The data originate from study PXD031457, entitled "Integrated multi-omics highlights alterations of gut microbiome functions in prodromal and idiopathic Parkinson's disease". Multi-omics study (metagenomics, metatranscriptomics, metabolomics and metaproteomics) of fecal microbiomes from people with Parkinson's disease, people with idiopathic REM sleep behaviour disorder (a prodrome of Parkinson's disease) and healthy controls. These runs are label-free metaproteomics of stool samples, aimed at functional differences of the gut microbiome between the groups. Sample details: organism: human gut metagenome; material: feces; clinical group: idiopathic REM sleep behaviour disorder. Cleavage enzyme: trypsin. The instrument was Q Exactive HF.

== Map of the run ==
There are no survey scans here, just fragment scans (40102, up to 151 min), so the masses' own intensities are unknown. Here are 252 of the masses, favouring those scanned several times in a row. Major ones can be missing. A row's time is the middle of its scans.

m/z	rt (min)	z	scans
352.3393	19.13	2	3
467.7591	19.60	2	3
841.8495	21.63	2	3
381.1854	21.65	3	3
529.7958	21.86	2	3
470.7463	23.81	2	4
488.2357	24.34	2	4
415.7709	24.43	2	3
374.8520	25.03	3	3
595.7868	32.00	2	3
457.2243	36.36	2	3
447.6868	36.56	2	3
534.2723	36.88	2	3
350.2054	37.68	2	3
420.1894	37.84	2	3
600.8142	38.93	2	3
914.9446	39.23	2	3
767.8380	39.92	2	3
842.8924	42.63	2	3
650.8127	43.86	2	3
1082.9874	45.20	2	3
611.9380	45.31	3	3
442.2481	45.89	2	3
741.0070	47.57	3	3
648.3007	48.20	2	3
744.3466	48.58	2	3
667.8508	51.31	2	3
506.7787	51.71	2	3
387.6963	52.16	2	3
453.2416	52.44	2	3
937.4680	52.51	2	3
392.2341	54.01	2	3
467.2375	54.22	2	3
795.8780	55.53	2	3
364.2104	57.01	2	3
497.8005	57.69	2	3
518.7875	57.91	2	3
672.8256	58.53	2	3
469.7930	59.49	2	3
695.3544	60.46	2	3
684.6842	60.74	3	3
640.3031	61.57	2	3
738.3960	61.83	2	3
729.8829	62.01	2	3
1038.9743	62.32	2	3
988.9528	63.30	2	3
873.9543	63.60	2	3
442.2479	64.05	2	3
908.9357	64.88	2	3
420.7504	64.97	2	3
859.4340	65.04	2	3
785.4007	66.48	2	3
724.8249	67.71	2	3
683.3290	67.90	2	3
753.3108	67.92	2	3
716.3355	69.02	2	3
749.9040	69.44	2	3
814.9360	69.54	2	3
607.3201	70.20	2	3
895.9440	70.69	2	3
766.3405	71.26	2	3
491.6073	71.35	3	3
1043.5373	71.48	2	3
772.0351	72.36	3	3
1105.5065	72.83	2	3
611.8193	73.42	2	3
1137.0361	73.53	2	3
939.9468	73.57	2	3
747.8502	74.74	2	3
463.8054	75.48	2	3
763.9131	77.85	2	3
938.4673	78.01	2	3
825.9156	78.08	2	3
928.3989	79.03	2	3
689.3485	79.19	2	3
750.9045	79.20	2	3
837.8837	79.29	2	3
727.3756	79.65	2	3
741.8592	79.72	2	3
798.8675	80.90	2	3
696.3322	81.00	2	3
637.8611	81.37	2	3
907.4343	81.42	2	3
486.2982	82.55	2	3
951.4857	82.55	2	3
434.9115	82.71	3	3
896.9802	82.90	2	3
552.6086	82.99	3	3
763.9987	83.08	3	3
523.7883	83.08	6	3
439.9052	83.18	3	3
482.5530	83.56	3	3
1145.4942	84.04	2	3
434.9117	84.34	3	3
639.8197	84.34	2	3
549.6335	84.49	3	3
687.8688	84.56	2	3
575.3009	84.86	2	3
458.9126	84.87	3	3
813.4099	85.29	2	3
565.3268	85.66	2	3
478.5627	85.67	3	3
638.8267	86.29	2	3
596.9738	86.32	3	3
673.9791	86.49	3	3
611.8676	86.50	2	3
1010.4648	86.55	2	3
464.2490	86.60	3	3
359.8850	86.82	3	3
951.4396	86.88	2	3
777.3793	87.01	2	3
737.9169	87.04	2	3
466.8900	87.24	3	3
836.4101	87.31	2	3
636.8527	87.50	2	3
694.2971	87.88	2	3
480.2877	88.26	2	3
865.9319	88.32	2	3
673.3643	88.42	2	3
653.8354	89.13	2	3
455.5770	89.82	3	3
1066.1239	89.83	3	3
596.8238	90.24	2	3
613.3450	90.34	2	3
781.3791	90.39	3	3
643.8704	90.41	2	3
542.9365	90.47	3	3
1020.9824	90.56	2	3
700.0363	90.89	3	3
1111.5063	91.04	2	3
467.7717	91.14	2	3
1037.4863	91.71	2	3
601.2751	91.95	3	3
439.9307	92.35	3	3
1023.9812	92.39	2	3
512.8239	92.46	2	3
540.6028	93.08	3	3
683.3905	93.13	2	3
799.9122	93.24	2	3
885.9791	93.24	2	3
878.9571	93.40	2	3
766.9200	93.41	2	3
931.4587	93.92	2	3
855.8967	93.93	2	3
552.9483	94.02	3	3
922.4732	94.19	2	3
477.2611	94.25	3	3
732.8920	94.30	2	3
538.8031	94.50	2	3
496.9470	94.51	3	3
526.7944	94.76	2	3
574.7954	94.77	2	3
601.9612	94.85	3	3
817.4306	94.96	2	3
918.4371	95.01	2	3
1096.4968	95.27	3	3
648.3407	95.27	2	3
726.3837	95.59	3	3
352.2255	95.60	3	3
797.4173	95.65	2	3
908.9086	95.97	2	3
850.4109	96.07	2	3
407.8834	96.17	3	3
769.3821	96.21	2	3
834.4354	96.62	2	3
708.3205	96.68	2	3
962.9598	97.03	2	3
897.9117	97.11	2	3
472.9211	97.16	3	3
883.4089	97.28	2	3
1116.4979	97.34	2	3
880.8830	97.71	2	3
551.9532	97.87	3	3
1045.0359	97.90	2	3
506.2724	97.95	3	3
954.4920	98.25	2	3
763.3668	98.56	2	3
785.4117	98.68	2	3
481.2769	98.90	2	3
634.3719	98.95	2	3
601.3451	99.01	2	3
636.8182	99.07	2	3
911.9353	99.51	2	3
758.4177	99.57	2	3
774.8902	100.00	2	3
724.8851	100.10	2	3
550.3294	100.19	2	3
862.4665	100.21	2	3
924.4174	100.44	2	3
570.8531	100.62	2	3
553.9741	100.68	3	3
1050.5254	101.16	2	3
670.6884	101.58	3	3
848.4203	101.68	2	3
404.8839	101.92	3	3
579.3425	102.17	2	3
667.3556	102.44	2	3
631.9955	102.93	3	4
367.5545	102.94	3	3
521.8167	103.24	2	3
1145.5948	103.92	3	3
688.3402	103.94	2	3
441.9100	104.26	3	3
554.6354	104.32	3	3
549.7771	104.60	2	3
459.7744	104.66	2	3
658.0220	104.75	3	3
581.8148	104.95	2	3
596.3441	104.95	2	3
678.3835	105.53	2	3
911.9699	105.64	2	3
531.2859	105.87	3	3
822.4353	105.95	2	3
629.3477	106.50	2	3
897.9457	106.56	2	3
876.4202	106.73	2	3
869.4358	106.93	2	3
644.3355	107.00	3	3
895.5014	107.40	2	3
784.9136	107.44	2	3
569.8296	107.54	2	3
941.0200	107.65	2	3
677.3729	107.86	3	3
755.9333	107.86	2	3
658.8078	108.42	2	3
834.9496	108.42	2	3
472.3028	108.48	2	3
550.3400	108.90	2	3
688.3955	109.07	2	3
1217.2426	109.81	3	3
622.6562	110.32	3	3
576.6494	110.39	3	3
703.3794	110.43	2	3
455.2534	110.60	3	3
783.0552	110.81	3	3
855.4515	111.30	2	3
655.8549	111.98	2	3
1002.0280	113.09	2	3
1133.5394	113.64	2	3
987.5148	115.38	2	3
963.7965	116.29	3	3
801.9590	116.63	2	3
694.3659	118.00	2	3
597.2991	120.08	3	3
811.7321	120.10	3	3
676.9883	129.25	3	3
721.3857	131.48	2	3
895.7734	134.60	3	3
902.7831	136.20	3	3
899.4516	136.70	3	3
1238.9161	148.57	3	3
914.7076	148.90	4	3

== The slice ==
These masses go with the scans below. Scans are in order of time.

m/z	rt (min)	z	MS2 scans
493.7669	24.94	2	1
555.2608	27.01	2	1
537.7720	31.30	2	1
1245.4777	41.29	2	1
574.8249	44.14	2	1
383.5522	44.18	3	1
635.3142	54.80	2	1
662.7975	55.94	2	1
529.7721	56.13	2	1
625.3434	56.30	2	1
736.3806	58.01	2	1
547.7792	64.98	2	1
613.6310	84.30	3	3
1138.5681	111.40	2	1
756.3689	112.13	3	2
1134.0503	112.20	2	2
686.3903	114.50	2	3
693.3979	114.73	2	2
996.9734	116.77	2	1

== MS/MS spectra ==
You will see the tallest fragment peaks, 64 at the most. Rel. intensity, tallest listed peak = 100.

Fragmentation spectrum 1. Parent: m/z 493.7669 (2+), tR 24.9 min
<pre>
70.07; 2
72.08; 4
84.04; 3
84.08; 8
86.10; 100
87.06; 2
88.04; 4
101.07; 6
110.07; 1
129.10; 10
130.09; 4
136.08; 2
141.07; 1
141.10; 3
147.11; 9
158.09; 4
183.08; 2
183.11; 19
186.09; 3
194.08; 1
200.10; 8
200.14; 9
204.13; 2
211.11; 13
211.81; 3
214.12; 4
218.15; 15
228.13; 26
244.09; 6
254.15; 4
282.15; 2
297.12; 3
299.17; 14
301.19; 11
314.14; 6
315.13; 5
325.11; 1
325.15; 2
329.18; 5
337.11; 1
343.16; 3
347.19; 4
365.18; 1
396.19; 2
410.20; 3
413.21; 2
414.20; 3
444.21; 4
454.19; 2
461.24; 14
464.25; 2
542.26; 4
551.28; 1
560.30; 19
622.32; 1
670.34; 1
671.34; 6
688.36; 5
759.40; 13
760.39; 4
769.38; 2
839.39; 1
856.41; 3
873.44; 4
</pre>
Peak annotations: 147.11 [y1 +K], 218.15 [y2 +A], 347.19 [y3 +E], 461.24 [y4 +N], 560.30 [y5 +V], 688.36 [y6 +Q], 759.40 [y7 +A], 873.44 [y8 +N], 228.13 [b2 +LN], 299.17 [b3 +A], 769.38 [b7], 129.10 [y1-18], 130.09 [y1-17], 329.18 [y3-18], 444.21 [y4-17], 671.34 [y6-17], 856.41 [y8-17], 211.11 [b2-17], 282.15 [b3-17], 410.20 [b4-17], 200.14 [a2], 158.09 [int NA-28], 186.09 [int NA], 200.10 [int AQ], 214.12 [int VN], 244.09 [int NE], 297.12 [int NEA-18], 314.14 [int NAQ], 315.13 [int NEA], 325.15 [int VNE-18], 343.16 [int VNE], 413.21 [int NAQV], 414.20 [int VNEA], 72.08 [immonium V], 84.04 [immonium E-18], 84.08 [immonium K-17], 86.10 [immonium L/I], 87.06 [immonium N], 101.07 [immonium Q]
Shortlist:
* LNAQVNEAK (confident)

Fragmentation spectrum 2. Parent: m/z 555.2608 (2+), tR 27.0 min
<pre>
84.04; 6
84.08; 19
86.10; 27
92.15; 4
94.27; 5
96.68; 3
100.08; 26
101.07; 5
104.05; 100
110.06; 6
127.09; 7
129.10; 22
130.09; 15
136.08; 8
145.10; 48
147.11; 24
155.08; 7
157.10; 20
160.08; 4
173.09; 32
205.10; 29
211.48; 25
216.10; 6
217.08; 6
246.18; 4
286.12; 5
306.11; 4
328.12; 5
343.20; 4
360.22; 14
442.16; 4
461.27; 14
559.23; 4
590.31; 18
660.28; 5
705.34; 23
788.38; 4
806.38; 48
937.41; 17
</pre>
Peak annotations: 147.11 [y1 +K], 246.18 [y2 +V], 360.22 [y3 +N], 461.27 [y4 +T], 590.31 [y5 +E], 705.34 [y6 +D], 806.38 [y7 +T], 937.41 [y8 +M], 173.09 [b2 +AT], 129.10 [y1-18], 130.09 [y1-17], 343.20 [y3-17], 788.38 [y7-18], 155.08 [b2-18], 286.12 [b3-18], 145.10 [a2], 216.10 [int TN], 217.08 [int TD], 84.04 [immonium E-18], 84.08 [immonium K-17], 104.05 [immonium M]
Shortlist:
* ATMTDETNVK (confident)

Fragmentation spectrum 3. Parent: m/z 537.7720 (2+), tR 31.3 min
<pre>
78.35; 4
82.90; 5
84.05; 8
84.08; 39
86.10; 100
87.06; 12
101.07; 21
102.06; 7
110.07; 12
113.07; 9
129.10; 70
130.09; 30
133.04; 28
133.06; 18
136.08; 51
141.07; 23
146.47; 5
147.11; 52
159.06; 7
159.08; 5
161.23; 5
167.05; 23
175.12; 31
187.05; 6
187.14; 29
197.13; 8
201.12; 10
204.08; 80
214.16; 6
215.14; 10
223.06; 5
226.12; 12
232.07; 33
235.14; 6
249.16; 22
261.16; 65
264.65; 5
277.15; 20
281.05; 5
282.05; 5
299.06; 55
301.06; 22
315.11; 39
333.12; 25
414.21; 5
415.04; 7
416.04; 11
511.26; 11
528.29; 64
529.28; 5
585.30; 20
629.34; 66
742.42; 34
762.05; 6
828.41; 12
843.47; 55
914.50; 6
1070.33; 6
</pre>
Peak annotations: 175.12 [y1 +R], 528.29 [y5], 264.65 [y5^2], 629.34 [y6 +T], 742.42 [y7 +I], 843.47 [y8 +T], 914.50 [y9 +A], 232.07 [b2 +C[Carbamidomethyl]A], 333.12 [b3 +T], 414.21 [y4-17], 511.26 [y5-17], 315.11 [b3-18], 133.04 [a1], 204.08 [a2], 187.14 [int TI-28], 197.13 [int TI-18], 215.14 [int TI], 86.10 [immonium L/I], 87.06 [immonium N]
Shortlist:
* C[Carbamidomethyl]ATITPNAAR (confident)

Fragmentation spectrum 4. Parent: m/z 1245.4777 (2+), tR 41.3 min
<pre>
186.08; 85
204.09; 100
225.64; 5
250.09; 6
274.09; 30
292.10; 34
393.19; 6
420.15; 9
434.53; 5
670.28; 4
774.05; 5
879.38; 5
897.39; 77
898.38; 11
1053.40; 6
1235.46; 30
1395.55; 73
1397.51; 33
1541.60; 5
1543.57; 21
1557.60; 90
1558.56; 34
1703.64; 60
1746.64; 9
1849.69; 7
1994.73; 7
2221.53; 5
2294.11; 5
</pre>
Peak annotations: nothing assigned
Shortlist: no confident match

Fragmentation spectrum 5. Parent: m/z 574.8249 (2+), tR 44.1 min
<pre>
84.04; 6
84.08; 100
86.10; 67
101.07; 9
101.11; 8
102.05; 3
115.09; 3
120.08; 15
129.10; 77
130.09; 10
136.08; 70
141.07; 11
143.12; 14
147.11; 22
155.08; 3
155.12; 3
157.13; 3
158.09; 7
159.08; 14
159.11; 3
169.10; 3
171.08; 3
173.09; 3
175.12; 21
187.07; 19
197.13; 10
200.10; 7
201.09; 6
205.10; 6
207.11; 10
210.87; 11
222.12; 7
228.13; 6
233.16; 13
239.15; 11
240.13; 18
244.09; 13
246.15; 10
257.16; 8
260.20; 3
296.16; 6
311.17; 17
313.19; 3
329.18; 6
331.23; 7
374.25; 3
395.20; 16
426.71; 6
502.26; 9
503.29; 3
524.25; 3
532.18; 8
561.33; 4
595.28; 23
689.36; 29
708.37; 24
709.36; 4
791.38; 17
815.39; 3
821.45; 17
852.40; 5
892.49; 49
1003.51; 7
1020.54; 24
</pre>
Peak annotations: 175.12 [y1 +R], 395.20 [y3 +YG], 524.25 [y4 +E], 595.28 [y5 +A], 708.37 [y6 +I], 821.45 [y7 +I], 892.49 [y8 +A], 1020.54 [y9 +Q], 257.16 [b2 +KQ], 158.09 [y1-17], 1003.51 [y9-17], 502.26 [y9-17^2], 239.15 [b2-18], 240.13 [b2-17], 311.17 [b3-17], 101.11 [a1], 173.09 [int AE-28], 200.10 [int QA], 201.09 [int AE], 313.19 [int QAI], 84.04 [immonium E-18], 84.08 [immonium K-17], 86.10 [immonium L/I], 101.07 [immonium Q], 102.05 [immonium E], 136.08 [immonium Y]
Shortlist:
* KQAIIAEYGR (confident)

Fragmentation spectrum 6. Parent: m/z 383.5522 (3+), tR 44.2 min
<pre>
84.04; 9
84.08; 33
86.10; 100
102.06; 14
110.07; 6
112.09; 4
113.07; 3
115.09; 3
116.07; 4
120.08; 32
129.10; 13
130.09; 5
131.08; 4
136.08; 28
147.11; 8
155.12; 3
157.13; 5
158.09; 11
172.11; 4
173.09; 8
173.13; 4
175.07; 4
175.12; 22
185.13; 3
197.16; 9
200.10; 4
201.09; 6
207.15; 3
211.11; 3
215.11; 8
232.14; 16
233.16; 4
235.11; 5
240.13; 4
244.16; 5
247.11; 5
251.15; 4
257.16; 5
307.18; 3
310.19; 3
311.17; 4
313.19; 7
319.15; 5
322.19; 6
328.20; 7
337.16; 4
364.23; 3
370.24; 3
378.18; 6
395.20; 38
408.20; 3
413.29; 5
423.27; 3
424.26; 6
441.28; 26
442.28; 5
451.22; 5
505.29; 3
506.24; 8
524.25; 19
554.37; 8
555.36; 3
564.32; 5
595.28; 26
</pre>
The same neutral mass as scan 5, at another charge and at about the same time. The peaks in common include that scan's b2, y1, y3, y4 and y5.
Peak annotations: 175.12 [y1 +R], 232.14 [y2 +G], 395.20 [y3 +Y], 524.25 [y4 +E], 595.28 [y5 +A], 257.16 [b2 +KQ], 328.20 [b3 +A], 441.28 [b4 +I], 554.37 [b5 +I], 158.09 [y1-17], 215.11 [y2-17], 378.18 [y3-17], 506.24 [y4-18], 240.13 [b2-17], 120.08 [b2-18^2], 310.19 [b3-18], 311.17 [b3-17], 423.27 [b4-18], 424.26 [b4-17], 413.29 [a4], 157.13 [int AI-28], 172.11 [int QA-28], 173.09 [int AE-28], 185.13 [int AI], 200.10 [int QA], 201.09 [int AE], 313.19 [int QAI], 84.04 [immonium E-18], 84.08 [immonium K-17], 86.10 [immonium L/I], 102.06 [immonium E], 112.09 [immonium R-17], 136.08 [immonium Y]
Shortlist:
* KQAIIAEYGR (confident)

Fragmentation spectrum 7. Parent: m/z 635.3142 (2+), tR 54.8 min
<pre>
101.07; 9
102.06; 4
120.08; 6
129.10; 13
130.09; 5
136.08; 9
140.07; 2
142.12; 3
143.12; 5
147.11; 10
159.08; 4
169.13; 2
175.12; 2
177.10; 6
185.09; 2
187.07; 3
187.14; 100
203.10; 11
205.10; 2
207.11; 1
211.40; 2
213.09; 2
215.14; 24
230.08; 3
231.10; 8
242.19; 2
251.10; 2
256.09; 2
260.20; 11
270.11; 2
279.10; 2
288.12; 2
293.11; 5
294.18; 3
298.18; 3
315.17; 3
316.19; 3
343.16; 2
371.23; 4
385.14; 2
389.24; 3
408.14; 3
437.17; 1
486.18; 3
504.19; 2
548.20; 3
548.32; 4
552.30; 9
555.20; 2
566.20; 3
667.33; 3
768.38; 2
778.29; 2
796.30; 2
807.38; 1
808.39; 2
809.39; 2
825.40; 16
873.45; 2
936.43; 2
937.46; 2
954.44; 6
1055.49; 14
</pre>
Peak annotations: 147.11 [y1 +K], 260.20 [y2 +I], 389.24 [y3 +E], 552.30 [y4 +Y], 667.33 [y5 +D], 768.38 [y6 +T], 825.40 [y7 +G], 954.44 [y8 +E], 1055.49 [y9 +T], 215.14 [b2 +TL], 316.19 [b3 +T], 129.10 [y1-18], 130.09 [y1-17], 242.19 [y2-18], 371.23 [y3-18], 807.38 [y7-18], 936.43 [y8-18], 298.18 [b3-18], 187.14 [a2], 159.08 [int GT], 187.07 [int EG], 203.10 [int TE-28], 213.09 [int TE-18], 231.10 [int TE], 251.10 [int DY-28], 270.11 [int TEG-18], 279.10 [int DY], 288.12 [int TEG], 293.11 [int YE], 408.14 [int DYE], 102.06 [immonium E], 136.08 [immonium Y]
Shortlist:
* TLTEGTDYEIK (confident)

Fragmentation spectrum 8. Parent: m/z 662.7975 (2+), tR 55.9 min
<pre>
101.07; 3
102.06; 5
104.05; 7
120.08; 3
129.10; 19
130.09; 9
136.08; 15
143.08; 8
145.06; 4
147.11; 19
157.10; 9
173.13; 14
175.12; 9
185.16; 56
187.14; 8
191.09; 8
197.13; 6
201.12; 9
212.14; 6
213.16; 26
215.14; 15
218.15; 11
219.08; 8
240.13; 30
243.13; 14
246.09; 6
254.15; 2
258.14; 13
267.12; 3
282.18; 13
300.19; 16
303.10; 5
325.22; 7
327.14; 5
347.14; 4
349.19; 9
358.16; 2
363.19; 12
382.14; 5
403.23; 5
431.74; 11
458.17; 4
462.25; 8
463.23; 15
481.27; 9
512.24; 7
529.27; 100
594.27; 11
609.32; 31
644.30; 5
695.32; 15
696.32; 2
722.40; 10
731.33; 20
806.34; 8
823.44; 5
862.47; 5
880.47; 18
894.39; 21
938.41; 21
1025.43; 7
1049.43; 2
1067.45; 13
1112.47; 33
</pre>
Peak annotations: 147.11 [y1 +K], 218.15 [y2 +A], 349.19 [y3 +M], 463.23 [y4 +N], 594.27 [y5 +M], 695.32 [y6 +T], 938.41 [y8 +DQ], 1067.45 [y9 +E], 145.06 [b2 +GS], 258.14 [b3 +L], 129.10 [y1-18], 130.09 [y1-17], 201.12 [y2-17], 806.34 [y7-17], 1049.43 [y9-18], 240.13 [b3-18], 347.14 [int TMN], 358.16 [int LED], 101.07 [immonium Q], 102.06 [immonium E], 104.05 [immonium M]
Shortlist:
* GSLEDQTMNMAK (confident)

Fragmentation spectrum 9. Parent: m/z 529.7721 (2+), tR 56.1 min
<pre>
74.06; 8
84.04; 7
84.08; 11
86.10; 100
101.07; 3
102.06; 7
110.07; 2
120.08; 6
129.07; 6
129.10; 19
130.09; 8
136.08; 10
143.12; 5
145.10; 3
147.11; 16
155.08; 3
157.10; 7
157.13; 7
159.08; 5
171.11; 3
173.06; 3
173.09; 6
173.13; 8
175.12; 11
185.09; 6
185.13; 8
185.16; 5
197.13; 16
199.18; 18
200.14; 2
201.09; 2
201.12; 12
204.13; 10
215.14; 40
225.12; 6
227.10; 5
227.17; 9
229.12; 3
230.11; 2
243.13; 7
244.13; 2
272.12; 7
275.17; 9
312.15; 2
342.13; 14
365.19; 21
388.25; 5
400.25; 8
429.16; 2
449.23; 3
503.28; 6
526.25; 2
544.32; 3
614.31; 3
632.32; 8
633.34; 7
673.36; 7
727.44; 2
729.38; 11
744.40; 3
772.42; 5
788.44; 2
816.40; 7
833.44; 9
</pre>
Peak annotations: 147.11 [y1 +K], 204.13 [y2 +G], 275.17 [y3 +A], 388.25 [y4 +L], 503.28 [y5 +D], 632.32 [y6 +E], 729.38 [y7 +P], 365.19 [y7^2], 816.40 [y8 +S], 243.13 [b2 +EI], 129.10 [y1-18], 130.09 [y1-17], 614.31 [y6-18], 225.12 [b2-18], 312.15 [b3-18], 102.06 [a1], 215.14 [a2], 101.07 [int AG-28], 129.07 [int AG], 157.10 [int SP-28], 157.13 [int LA-28], 173.13 [int IS-28], 185.09 [int SP], 185.13 [int LA], 201.12 [int IS], 227.10 [int PE], 229.12 [int DL], 342.13 [int PED], 429.16 [int SPED], 526.25 [int PEDLA], 84.04 [immonium E-18], 84.08 [immonium K-17], 86.10 [immonium L/I]
Shortlist:
* EISPEDLAGK (confident)

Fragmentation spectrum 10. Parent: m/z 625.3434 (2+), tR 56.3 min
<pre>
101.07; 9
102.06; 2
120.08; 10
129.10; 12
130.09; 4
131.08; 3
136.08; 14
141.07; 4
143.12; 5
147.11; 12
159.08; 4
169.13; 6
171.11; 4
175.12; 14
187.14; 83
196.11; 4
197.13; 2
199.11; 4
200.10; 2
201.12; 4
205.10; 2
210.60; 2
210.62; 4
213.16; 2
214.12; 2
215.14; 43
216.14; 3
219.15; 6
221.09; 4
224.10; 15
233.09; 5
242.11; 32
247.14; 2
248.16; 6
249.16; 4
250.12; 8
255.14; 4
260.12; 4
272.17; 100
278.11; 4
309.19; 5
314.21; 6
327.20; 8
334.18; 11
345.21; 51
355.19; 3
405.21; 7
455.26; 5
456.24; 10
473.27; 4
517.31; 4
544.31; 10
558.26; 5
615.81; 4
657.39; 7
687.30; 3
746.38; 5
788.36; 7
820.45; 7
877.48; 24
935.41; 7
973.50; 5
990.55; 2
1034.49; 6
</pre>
Peak annotations: 147.11 [y1 +K], 248.16 [y2 +T], 345.21 [y3 +P], 473.27 [y4 +Q], 544.31 [y5 +A], 657.39 [y6 +I], 820.45 [y7 +Y], 877.48 [y8 +G], 990.55 [y9 +I], 159.08 [b2 +GT], 260.12 [b3 +T], 129.10 [y1-18], 130.09 [y1-17], 327.20 [y3-18], 455.26 [y4-18], 456.24 [y4-17], 141.07 [b2-18], 242.11 [b3-18], 355.19 [b4-18], 131.08 [a2], 334.18 [int IGY], 405.21 [int GYIA], 101.07 [immonium Q], 136.08 [immonium Y]
Shortlist:
* GTTIGYIAQPTK (confident)

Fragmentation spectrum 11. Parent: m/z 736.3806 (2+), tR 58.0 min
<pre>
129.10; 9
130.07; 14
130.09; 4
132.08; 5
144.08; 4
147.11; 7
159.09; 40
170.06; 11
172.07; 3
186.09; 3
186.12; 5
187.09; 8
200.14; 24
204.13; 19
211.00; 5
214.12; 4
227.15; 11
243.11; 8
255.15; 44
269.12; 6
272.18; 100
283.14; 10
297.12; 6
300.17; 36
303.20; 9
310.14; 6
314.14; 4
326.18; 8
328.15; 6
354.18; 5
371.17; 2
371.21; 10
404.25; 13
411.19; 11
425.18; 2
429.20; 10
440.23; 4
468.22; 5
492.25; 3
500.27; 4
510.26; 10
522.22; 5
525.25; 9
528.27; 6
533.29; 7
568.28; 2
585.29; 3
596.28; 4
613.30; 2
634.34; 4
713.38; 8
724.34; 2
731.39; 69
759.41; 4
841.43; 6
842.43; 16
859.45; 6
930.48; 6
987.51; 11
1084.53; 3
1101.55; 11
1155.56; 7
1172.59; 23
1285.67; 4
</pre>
Peak annotations: 147.11 [y1 +K], 533.29 [y5], 634.34 [y6 +T], 731.39 [y7 +P], 859.45 [y8 +Q], 930.48 [y9 +A], 987.51 [y10 +G], 1101.55 [y11 +N], 1172.59 [y12 +A], 1285.67 [y13 +L], 300.17 [b2 +WL], 371.21 [b3 +A], 129.10 [y1-18], 130.09 [y1-17], 713.38 [y7-18], 841.43 [y8-18], 842.43 [y8-17], 1084.53 [y11-17], 468.22 [b4-17], 525.25 [b5-17], 596.28 [b6-17], 724.34 [b7-17], 272.18 [a2], 172.07 [int NG], 186.09 [int AN], 243.11 [int ANG], 354.18 [int GAQP], 371.17 [int NGAQ], 585.29 [int PTDTVA], 159.09 [immonium W]
Shortlist:
* WLANGAQPTDTVAK (confident)

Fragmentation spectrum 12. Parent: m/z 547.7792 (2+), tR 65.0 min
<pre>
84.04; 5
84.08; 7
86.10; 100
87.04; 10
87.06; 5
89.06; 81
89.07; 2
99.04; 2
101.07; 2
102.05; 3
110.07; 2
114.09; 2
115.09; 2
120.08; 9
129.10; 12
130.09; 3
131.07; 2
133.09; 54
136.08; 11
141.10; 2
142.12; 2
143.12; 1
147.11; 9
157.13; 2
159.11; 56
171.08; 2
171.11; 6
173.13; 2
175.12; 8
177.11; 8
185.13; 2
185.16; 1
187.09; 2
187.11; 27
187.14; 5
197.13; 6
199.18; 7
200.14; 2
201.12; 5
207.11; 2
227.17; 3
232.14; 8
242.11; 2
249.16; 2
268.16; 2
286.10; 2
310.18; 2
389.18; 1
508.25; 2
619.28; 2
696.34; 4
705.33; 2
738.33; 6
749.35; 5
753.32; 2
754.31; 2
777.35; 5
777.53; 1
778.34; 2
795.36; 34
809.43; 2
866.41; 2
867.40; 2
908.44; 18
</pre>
Peak annotations: 175.12 [y1 +R], 232.14 [y2 +G], 508.25 [y4 +FE], 738.33 [y6 +TT[Formyl]], 795.36 [y7 +G], 908.44 [y8 +I], 187.11 [b2 +SV], 619.28 [y5-18], 777.35 [y7-18], 389.18 [y7-18^2], 159.11 [a2], 143.12 [int IG-28], 171.11 [int IG], 84.04 [immonium E-18], 86.10 [immonium L/I], 102.05 [immonium E], 120.08 [immonium F]
Shortlist:
* SVIGTT[Formyl]FEGR (leaning)
* SVIGT[Formyl]TFEGR (doubtful)
The site of the modification is ambiguous.

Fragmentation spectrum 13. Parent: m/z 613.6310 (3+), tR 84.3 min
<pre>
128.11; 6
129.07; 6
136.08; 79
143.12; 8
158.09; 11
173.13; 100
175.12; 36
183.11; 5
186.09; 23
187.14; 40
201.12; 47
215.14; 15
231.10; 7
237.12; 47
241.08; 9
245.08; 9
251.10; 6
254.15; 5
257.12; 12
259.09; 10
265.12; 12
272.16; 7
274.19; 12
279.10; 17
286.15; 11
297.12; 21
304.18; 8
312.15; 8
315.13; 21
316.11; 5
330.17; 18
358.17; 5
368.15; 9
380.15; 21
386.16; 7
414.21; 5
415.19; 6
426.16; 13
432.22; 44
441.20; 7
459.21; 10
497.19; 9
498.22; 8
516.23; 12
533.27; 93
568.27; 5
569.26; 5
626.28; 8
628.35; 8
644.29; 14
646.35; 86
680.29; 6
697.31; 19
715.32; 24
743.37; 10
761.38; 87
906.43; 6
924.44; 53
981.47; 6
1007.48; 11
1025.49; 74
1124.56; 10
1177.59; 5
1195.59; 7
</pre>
Peak annotations: 175.12 [y1 +R], 432.22 [y4 +EGA], 533.27 [y5 +T], 646.35 [y6 +L], 761.38 [y7 +D], 924.44 [y8 +Y], 1025.49 [y9 +T], 1124.56 [y10 +V], 1195.59 [y11 +A], 201.12 [b2 +SL], 330.17 [b3 +E], 459.21 [b4 +E], 516.23 [b5 +G], 644.29 [b6 +Q], 715.32 [b7 +A], 158.09 [y1-17], 286.15 [y3-17], 414.21 [y4-18], 415.19 [y4-17], 743.37 [y7-18], 906.43 [y8-18], 1007.48 [y9-18], 1177.59 [y11-18], 183.11 [b2-18], 312.15 [b3-18], 441.20 [b4-18], 498.22 [b5-18], 626.28 [b6-18], 697.31 [b7-18], 173.13 [a2], 129.07 [int GA], 186.09 [int GQ], 187.14 [int LT-28], 215.14 [int LT], 231.10 [int TE], 237.12 [int TY-28], 241.08 [int EE-18], 251.10 [int YD-28], 254.15 [int AVT-18], 257.12 [int GQA], 259.09 [int EE], 265.12 [int TY], 272.16 [int AVT], 279.10 [int YD], 297.12 [int EGQ-18], 315.13 [int EGQ], 316.11 [int EEG], 380.15 [int TYD], 386.16 [int EGQA], 136.08 [immonium Y]
Shortlist:
* SLEEGQAVTYDLTEGAR (confident)

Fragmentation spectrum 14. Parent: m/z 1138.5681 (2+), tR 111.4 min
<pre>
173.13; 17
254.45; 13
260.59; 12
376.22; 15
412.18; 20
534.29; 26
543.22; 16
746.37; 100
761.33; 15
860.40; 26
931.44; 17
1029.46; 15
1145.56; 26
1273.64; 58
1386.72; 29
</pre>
Peak annotations: 376.22 [y4], 534.29 [y6 +AS], 746.37 [y8 +PD], 860.40 [y9 +N], 931.44 [y10 +A], 1145.56 [y12 +TL], 1273.64 [y14 +GA], 1386.72 [y15 +L], 412.18 [b5-18], 543.22 [b6-18], 173.13 [a2]
Shortlist:
* SLGGDMVTQLGATLANPDASTAGK with an M+1 precursor (fairly confident)

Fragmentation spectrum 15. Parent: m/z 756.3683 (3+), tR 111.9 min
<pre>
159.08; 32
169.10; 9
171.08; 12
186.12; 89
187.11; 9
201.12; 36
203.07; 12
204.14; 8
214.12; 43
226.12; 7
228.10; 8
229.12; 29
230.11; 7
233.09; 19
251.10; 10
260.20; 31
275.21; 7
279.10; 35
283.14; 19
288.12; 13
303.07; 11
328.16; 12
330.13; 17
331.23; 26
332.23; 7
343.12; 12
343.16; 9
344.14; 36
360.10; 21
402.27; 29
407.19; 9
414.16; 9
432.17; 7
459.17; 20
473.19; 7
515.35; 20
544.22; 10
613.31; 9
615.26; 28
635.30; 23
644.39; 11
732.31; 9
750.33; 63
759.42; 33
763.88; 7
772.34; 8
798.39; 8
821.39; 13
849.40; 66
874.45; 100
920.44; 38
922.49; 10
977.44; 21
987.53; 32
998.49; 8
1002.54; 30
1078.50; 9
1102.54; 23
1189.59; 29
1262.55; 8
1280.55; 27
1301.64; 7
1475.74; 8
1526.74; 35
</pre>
Peak annotations: 260.20 [y2 +LK], 331.23 [y3 +A], 402.27 [y4 +A], 515.35 [y5 +L], 644.39 [y6 +E], 759.42 [y7 +D], 874.45 [y8 +D], 987.53 [y9 +I], 1102.54 [y10 +D], 1189.59 [y11 +S], 407.19 [b3 +KYD], 635.30 [b5 +LD], 750.33 [b6 +D], 849.40 [b7 +V], 920.44 [b8 +A], 977.44 [b9 +G], 1078.50 [b10 +T], 1280.55 [b12 +SD], 732.31 [b6-18], 1262.55 [b12-18], 159.08 [int GT], 201.12 [int DL-28], 203.07 [int SD], 229.12 [int DL], 230.11 [int AGT], 251.10 [int YD-28], 279.10 [int YD], 330.13 [int DDV], 344.14 [int DLD], 360.10 [int DDE], 459.17 [int DLDD]
Shortlist:
* KYDLDDVAGTSDIDDELAALK (confident)

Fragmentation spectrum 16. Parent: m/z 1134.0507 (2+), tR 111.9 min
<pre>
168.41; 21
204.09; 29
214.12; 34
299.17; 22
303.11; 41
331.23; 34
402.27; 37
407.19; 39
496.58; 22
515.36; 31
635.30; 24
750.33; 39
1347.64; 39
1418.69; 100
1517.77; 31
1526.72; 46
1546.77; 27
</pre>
The same neutral mass as scan 15, in a different charge state and at about the same time. The peaks in common include scan 15's b3, b5, b6, y3, y4 and y5.
Peak annotations: 331.23 [y3 +ALK], 402.27 [y4 +A], 515.36 [y5 +L], 1347.64 [y13], 1418.69 [y14 +A], 1517.77 [y15 +V], 407.19 [b3 +KYD], 635.30 [b5 +LD], 750.33 [b6 +D]
Shortlist:
* KYDLDDVAGTSDIDDELAALK (fairly confident)

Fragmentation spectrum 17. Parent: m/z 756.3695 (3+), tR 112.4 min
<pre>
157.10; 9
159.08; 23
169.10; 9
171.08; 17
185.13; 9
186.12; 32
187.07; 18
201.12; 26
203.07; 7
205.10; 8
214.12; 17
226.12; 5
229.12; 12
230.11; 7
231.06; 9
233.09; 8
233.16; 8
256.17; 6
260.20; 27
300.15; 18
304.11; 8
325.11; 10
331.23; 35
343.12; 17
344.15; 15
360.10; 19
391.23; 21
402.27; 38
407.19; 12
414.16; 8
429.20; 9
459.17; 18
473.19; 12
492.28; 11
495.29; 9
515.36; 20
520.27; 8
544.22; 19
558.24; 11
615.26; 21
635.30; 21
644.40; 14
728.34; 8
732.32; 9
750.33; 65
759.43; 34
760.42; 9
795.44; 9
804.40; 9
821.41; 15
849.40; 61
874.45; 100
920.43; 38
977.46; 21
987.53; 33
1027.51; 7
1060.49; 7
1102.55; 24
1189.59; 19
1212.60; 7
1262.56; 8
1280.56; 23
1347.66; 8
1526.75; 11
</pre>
The same neutral mass as scan 16, in a different charge state and at about the same time. The peaks in common include scan 16's b3, b5, b6, y3, y4, y5 and y13.
Peak annotations: 260.20 [y2 +LK], 331.23 [y3 +A], 402.27 [y4 +A], 515.36 [y5 +L], 644.40 [y6 +E], 759.43 [y7 +D], 874.45 [y8 +D], 987.53 [y9 +I], 1102.55 [y10 +D], 1189.59 [y11 +S], 1347.66 [y13 +GT], 407.19 [b3 +KYD], 520.27 [b4 +L], 635.30 [b5 +D], 750.33 [b6 +D], 849.40 [b7 +V], 920.43 [b8 +A], 977.46 [b9 +G], 1280.56 [b12 +TSD], 732.32 [b6-18], 1060.49 [b10-18], 1262.56 [b12-18], 492.28 [a4], 159.08 [int GT], 185.13 [int LA], 201.12 [int DL-28], 203.07 [int SD], 229.12 [int DL], 230.11 [int AGT], 231.06 [int DD], 256.17 [int LAA], 304.11 [int TSD], 344.15 [int DLD], 360.10 [int DDE], 429.20 [int DELA], 459.17 [int DLDD], 473.19 [int IDDE]
Shortlist:
* KYDLDDVAGTSDIDDELAALK (confident)

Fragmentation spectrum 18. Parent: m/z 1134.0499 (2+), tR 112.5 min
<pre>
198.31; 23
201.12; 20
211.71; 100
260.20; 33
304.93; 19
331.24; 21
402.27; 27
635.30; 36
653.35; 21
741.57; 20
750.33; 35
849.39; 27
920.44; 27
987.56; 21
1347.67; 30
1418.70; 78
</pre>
Same neutral mass as scan 17, at another charge and at about the same time. The peaks in common include that scan's b5, b6, b7, b8, y2, y3, y4 and y13.
Peak annotations: 260.20 [y2 +LK], 331.24 [y3 +A], 402.27 [y4 +A], 1347.67 [y13], 1418.70 [y14 +A], 635.30 [b5], 750.33 [b6 +D], 849.39 [b7 +V], 920.44 [b8 +A]
Shortlist:
* KYDLDDVAGTSDIDDELAALK (fairly confident)

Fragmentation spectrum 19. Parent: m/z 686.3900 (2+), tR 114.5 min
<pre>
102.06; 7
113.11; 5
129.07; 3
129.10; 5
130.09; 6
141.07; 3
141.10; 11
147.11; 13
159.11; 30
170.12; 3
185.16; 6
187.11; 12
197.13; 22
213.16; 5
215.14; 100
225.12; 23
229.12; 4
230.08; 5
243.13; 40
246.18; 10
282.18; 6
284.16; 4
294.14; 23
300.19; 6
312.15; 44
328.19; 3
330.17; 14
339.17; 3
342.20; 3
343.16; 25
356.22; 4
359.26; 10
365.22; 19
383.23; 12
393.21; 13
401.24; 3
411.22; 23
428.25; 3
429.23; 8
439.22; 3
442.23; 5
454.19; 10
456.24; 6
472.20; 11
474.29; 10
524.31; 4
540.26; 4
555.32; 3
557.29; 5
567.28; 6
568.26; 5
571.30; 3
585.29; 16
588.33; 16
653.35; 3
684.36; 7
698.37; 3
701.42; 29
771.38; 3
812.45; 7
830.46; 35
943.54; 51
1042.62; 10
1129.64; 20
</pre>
Peak annotations: 147.11 [y1 +K], 246.18 [y2 +V], 359.26 [y3 +L], 474.29 [y4 +D], 588.33 [y5 +N], 701.42 [y6 +L], 830.46 [y7 +E], 943.54 [y8 +L], 1042.62 [y9 +V], 1129.64 [y10 +S], 243.13 [b2 +EL], 330.17 [b3 +S], 429.23 [b4 +V], 129.10 [y1-18], 130.09 [y1-17], 812.45 [y7-18], 225.12 [b2-18], 312.15 [b3-18], 411.22 [b4-18], 524.31 [b5-18], 653.35 [b6-18], 102.06 [a1], 215.14 [a2], 401.24 [a4], 159.11 [int SV-28], 185.16 [int VL-28], 187.11 [int SV], 213.16 [int VL], 229.12 [int DL], 230.08 [int ND], 282.18 [int LSV-18], 300.19 [int LSV], 328.19 [int DLV], 342.20 [int VLE], 343.16 [int LND], 356.22 [int LEL], 442.23 [int NDLV], 472.20 [int ELND]
Shortlist:
* ELSVLELNDLVK (confident)

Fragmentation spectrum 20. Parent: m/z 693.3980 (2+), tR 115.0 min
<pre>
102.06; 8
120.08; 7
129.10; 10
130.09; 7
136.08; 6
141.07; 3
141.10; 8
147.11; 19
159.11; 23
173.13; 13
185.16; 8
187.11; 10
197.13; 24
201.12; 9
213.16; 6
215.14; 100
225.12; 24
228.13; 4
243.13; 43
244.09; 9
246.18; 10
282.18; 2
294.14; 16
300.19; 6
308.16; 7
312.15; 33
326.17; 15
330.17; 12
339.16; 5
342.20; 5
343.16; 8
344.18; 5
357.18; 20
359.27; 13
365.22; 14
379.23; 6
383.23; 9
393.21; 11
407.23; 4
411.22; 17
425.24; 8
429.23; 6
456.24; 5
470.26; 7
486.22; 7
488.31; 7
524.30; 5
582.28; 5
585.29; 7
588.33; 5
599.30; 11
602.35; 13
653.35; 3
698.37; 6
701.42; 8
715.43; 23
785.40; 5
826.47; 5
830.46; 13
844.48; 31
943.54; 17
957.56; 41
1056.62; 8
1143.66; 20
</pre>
Peak annotations: nothing assigned
Shortlist: unassigned

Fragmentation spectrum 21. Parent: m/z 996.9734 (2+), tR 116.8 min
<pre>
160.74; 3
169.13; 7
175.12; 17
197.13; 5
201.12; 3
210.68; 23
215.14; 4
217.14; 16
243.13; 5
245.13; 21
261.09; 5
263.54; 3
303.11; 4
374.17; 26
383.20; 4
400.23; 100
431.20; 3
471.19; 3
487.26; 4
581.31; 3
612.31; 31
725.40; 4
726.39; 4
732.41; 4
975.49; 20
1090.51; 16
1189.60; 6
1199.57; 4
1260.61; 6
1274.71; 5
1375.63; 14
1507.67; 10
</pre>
Peak annotations: 175.12 [y1 +R], 400.23 [y3 +PQ], 612.31 [y5 +PD], 725.40 [y6 +I], 975.49 [y8 +SY], 1090.51 [y9 +D], 1189.60 [y10 +V], 1260.61 [y11 +A], 1375.63 [y12 +D], 245.13 [b2 +IM], 374.17 [b3 +E], 487.26 [b4 +L], 383.20 [y3-17], 217.14 [a2], 215.14 [int EL-28], 243.13 [int EL], 261.09 [int ME], 431.20 [int LMDA]
Shortlist:
* IMELMDAVDSYIPDPQR (confident)

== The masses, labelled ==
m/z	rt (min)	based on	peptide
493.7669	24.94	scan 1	LNAQVNEAK
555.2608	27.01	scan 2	ATMTDETNVK
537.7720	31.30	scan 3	C[Carbamidomethyl]ATITPNAAR
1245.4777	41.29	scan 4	not assigned
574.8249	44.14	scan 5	KQAIIAEYGR
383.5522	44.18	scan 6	KQAIIAEYGR
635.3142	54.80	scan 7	TLTEGTDYEIK
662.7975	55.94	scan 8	GSLEDQTMNMAK
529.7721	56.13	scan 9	EISPEDLAGK
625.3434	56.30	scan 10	GTTIGYIAQPTK
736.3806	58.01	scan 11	WLANGAQPTDTVAK
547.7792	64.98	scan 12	SVIGTT[Formyl]FEGR (site uncertain)
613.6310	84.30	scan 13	SLEEGQAVTYDLTEGAR
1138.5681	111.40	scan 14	SLGGDMVTQLGATLANPDASTAGK with an M+1 precursor
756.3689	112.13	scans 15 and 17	KYDLDDVAGTSDIDDELAALK
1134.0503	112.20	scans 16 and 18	KYDLDDVAGTSDIDDELAALK
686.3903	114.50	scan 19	ELSVLELNDLVK
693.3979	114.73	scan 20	not assigned
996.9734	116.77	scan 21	IMELMDAVDSYIPDPQR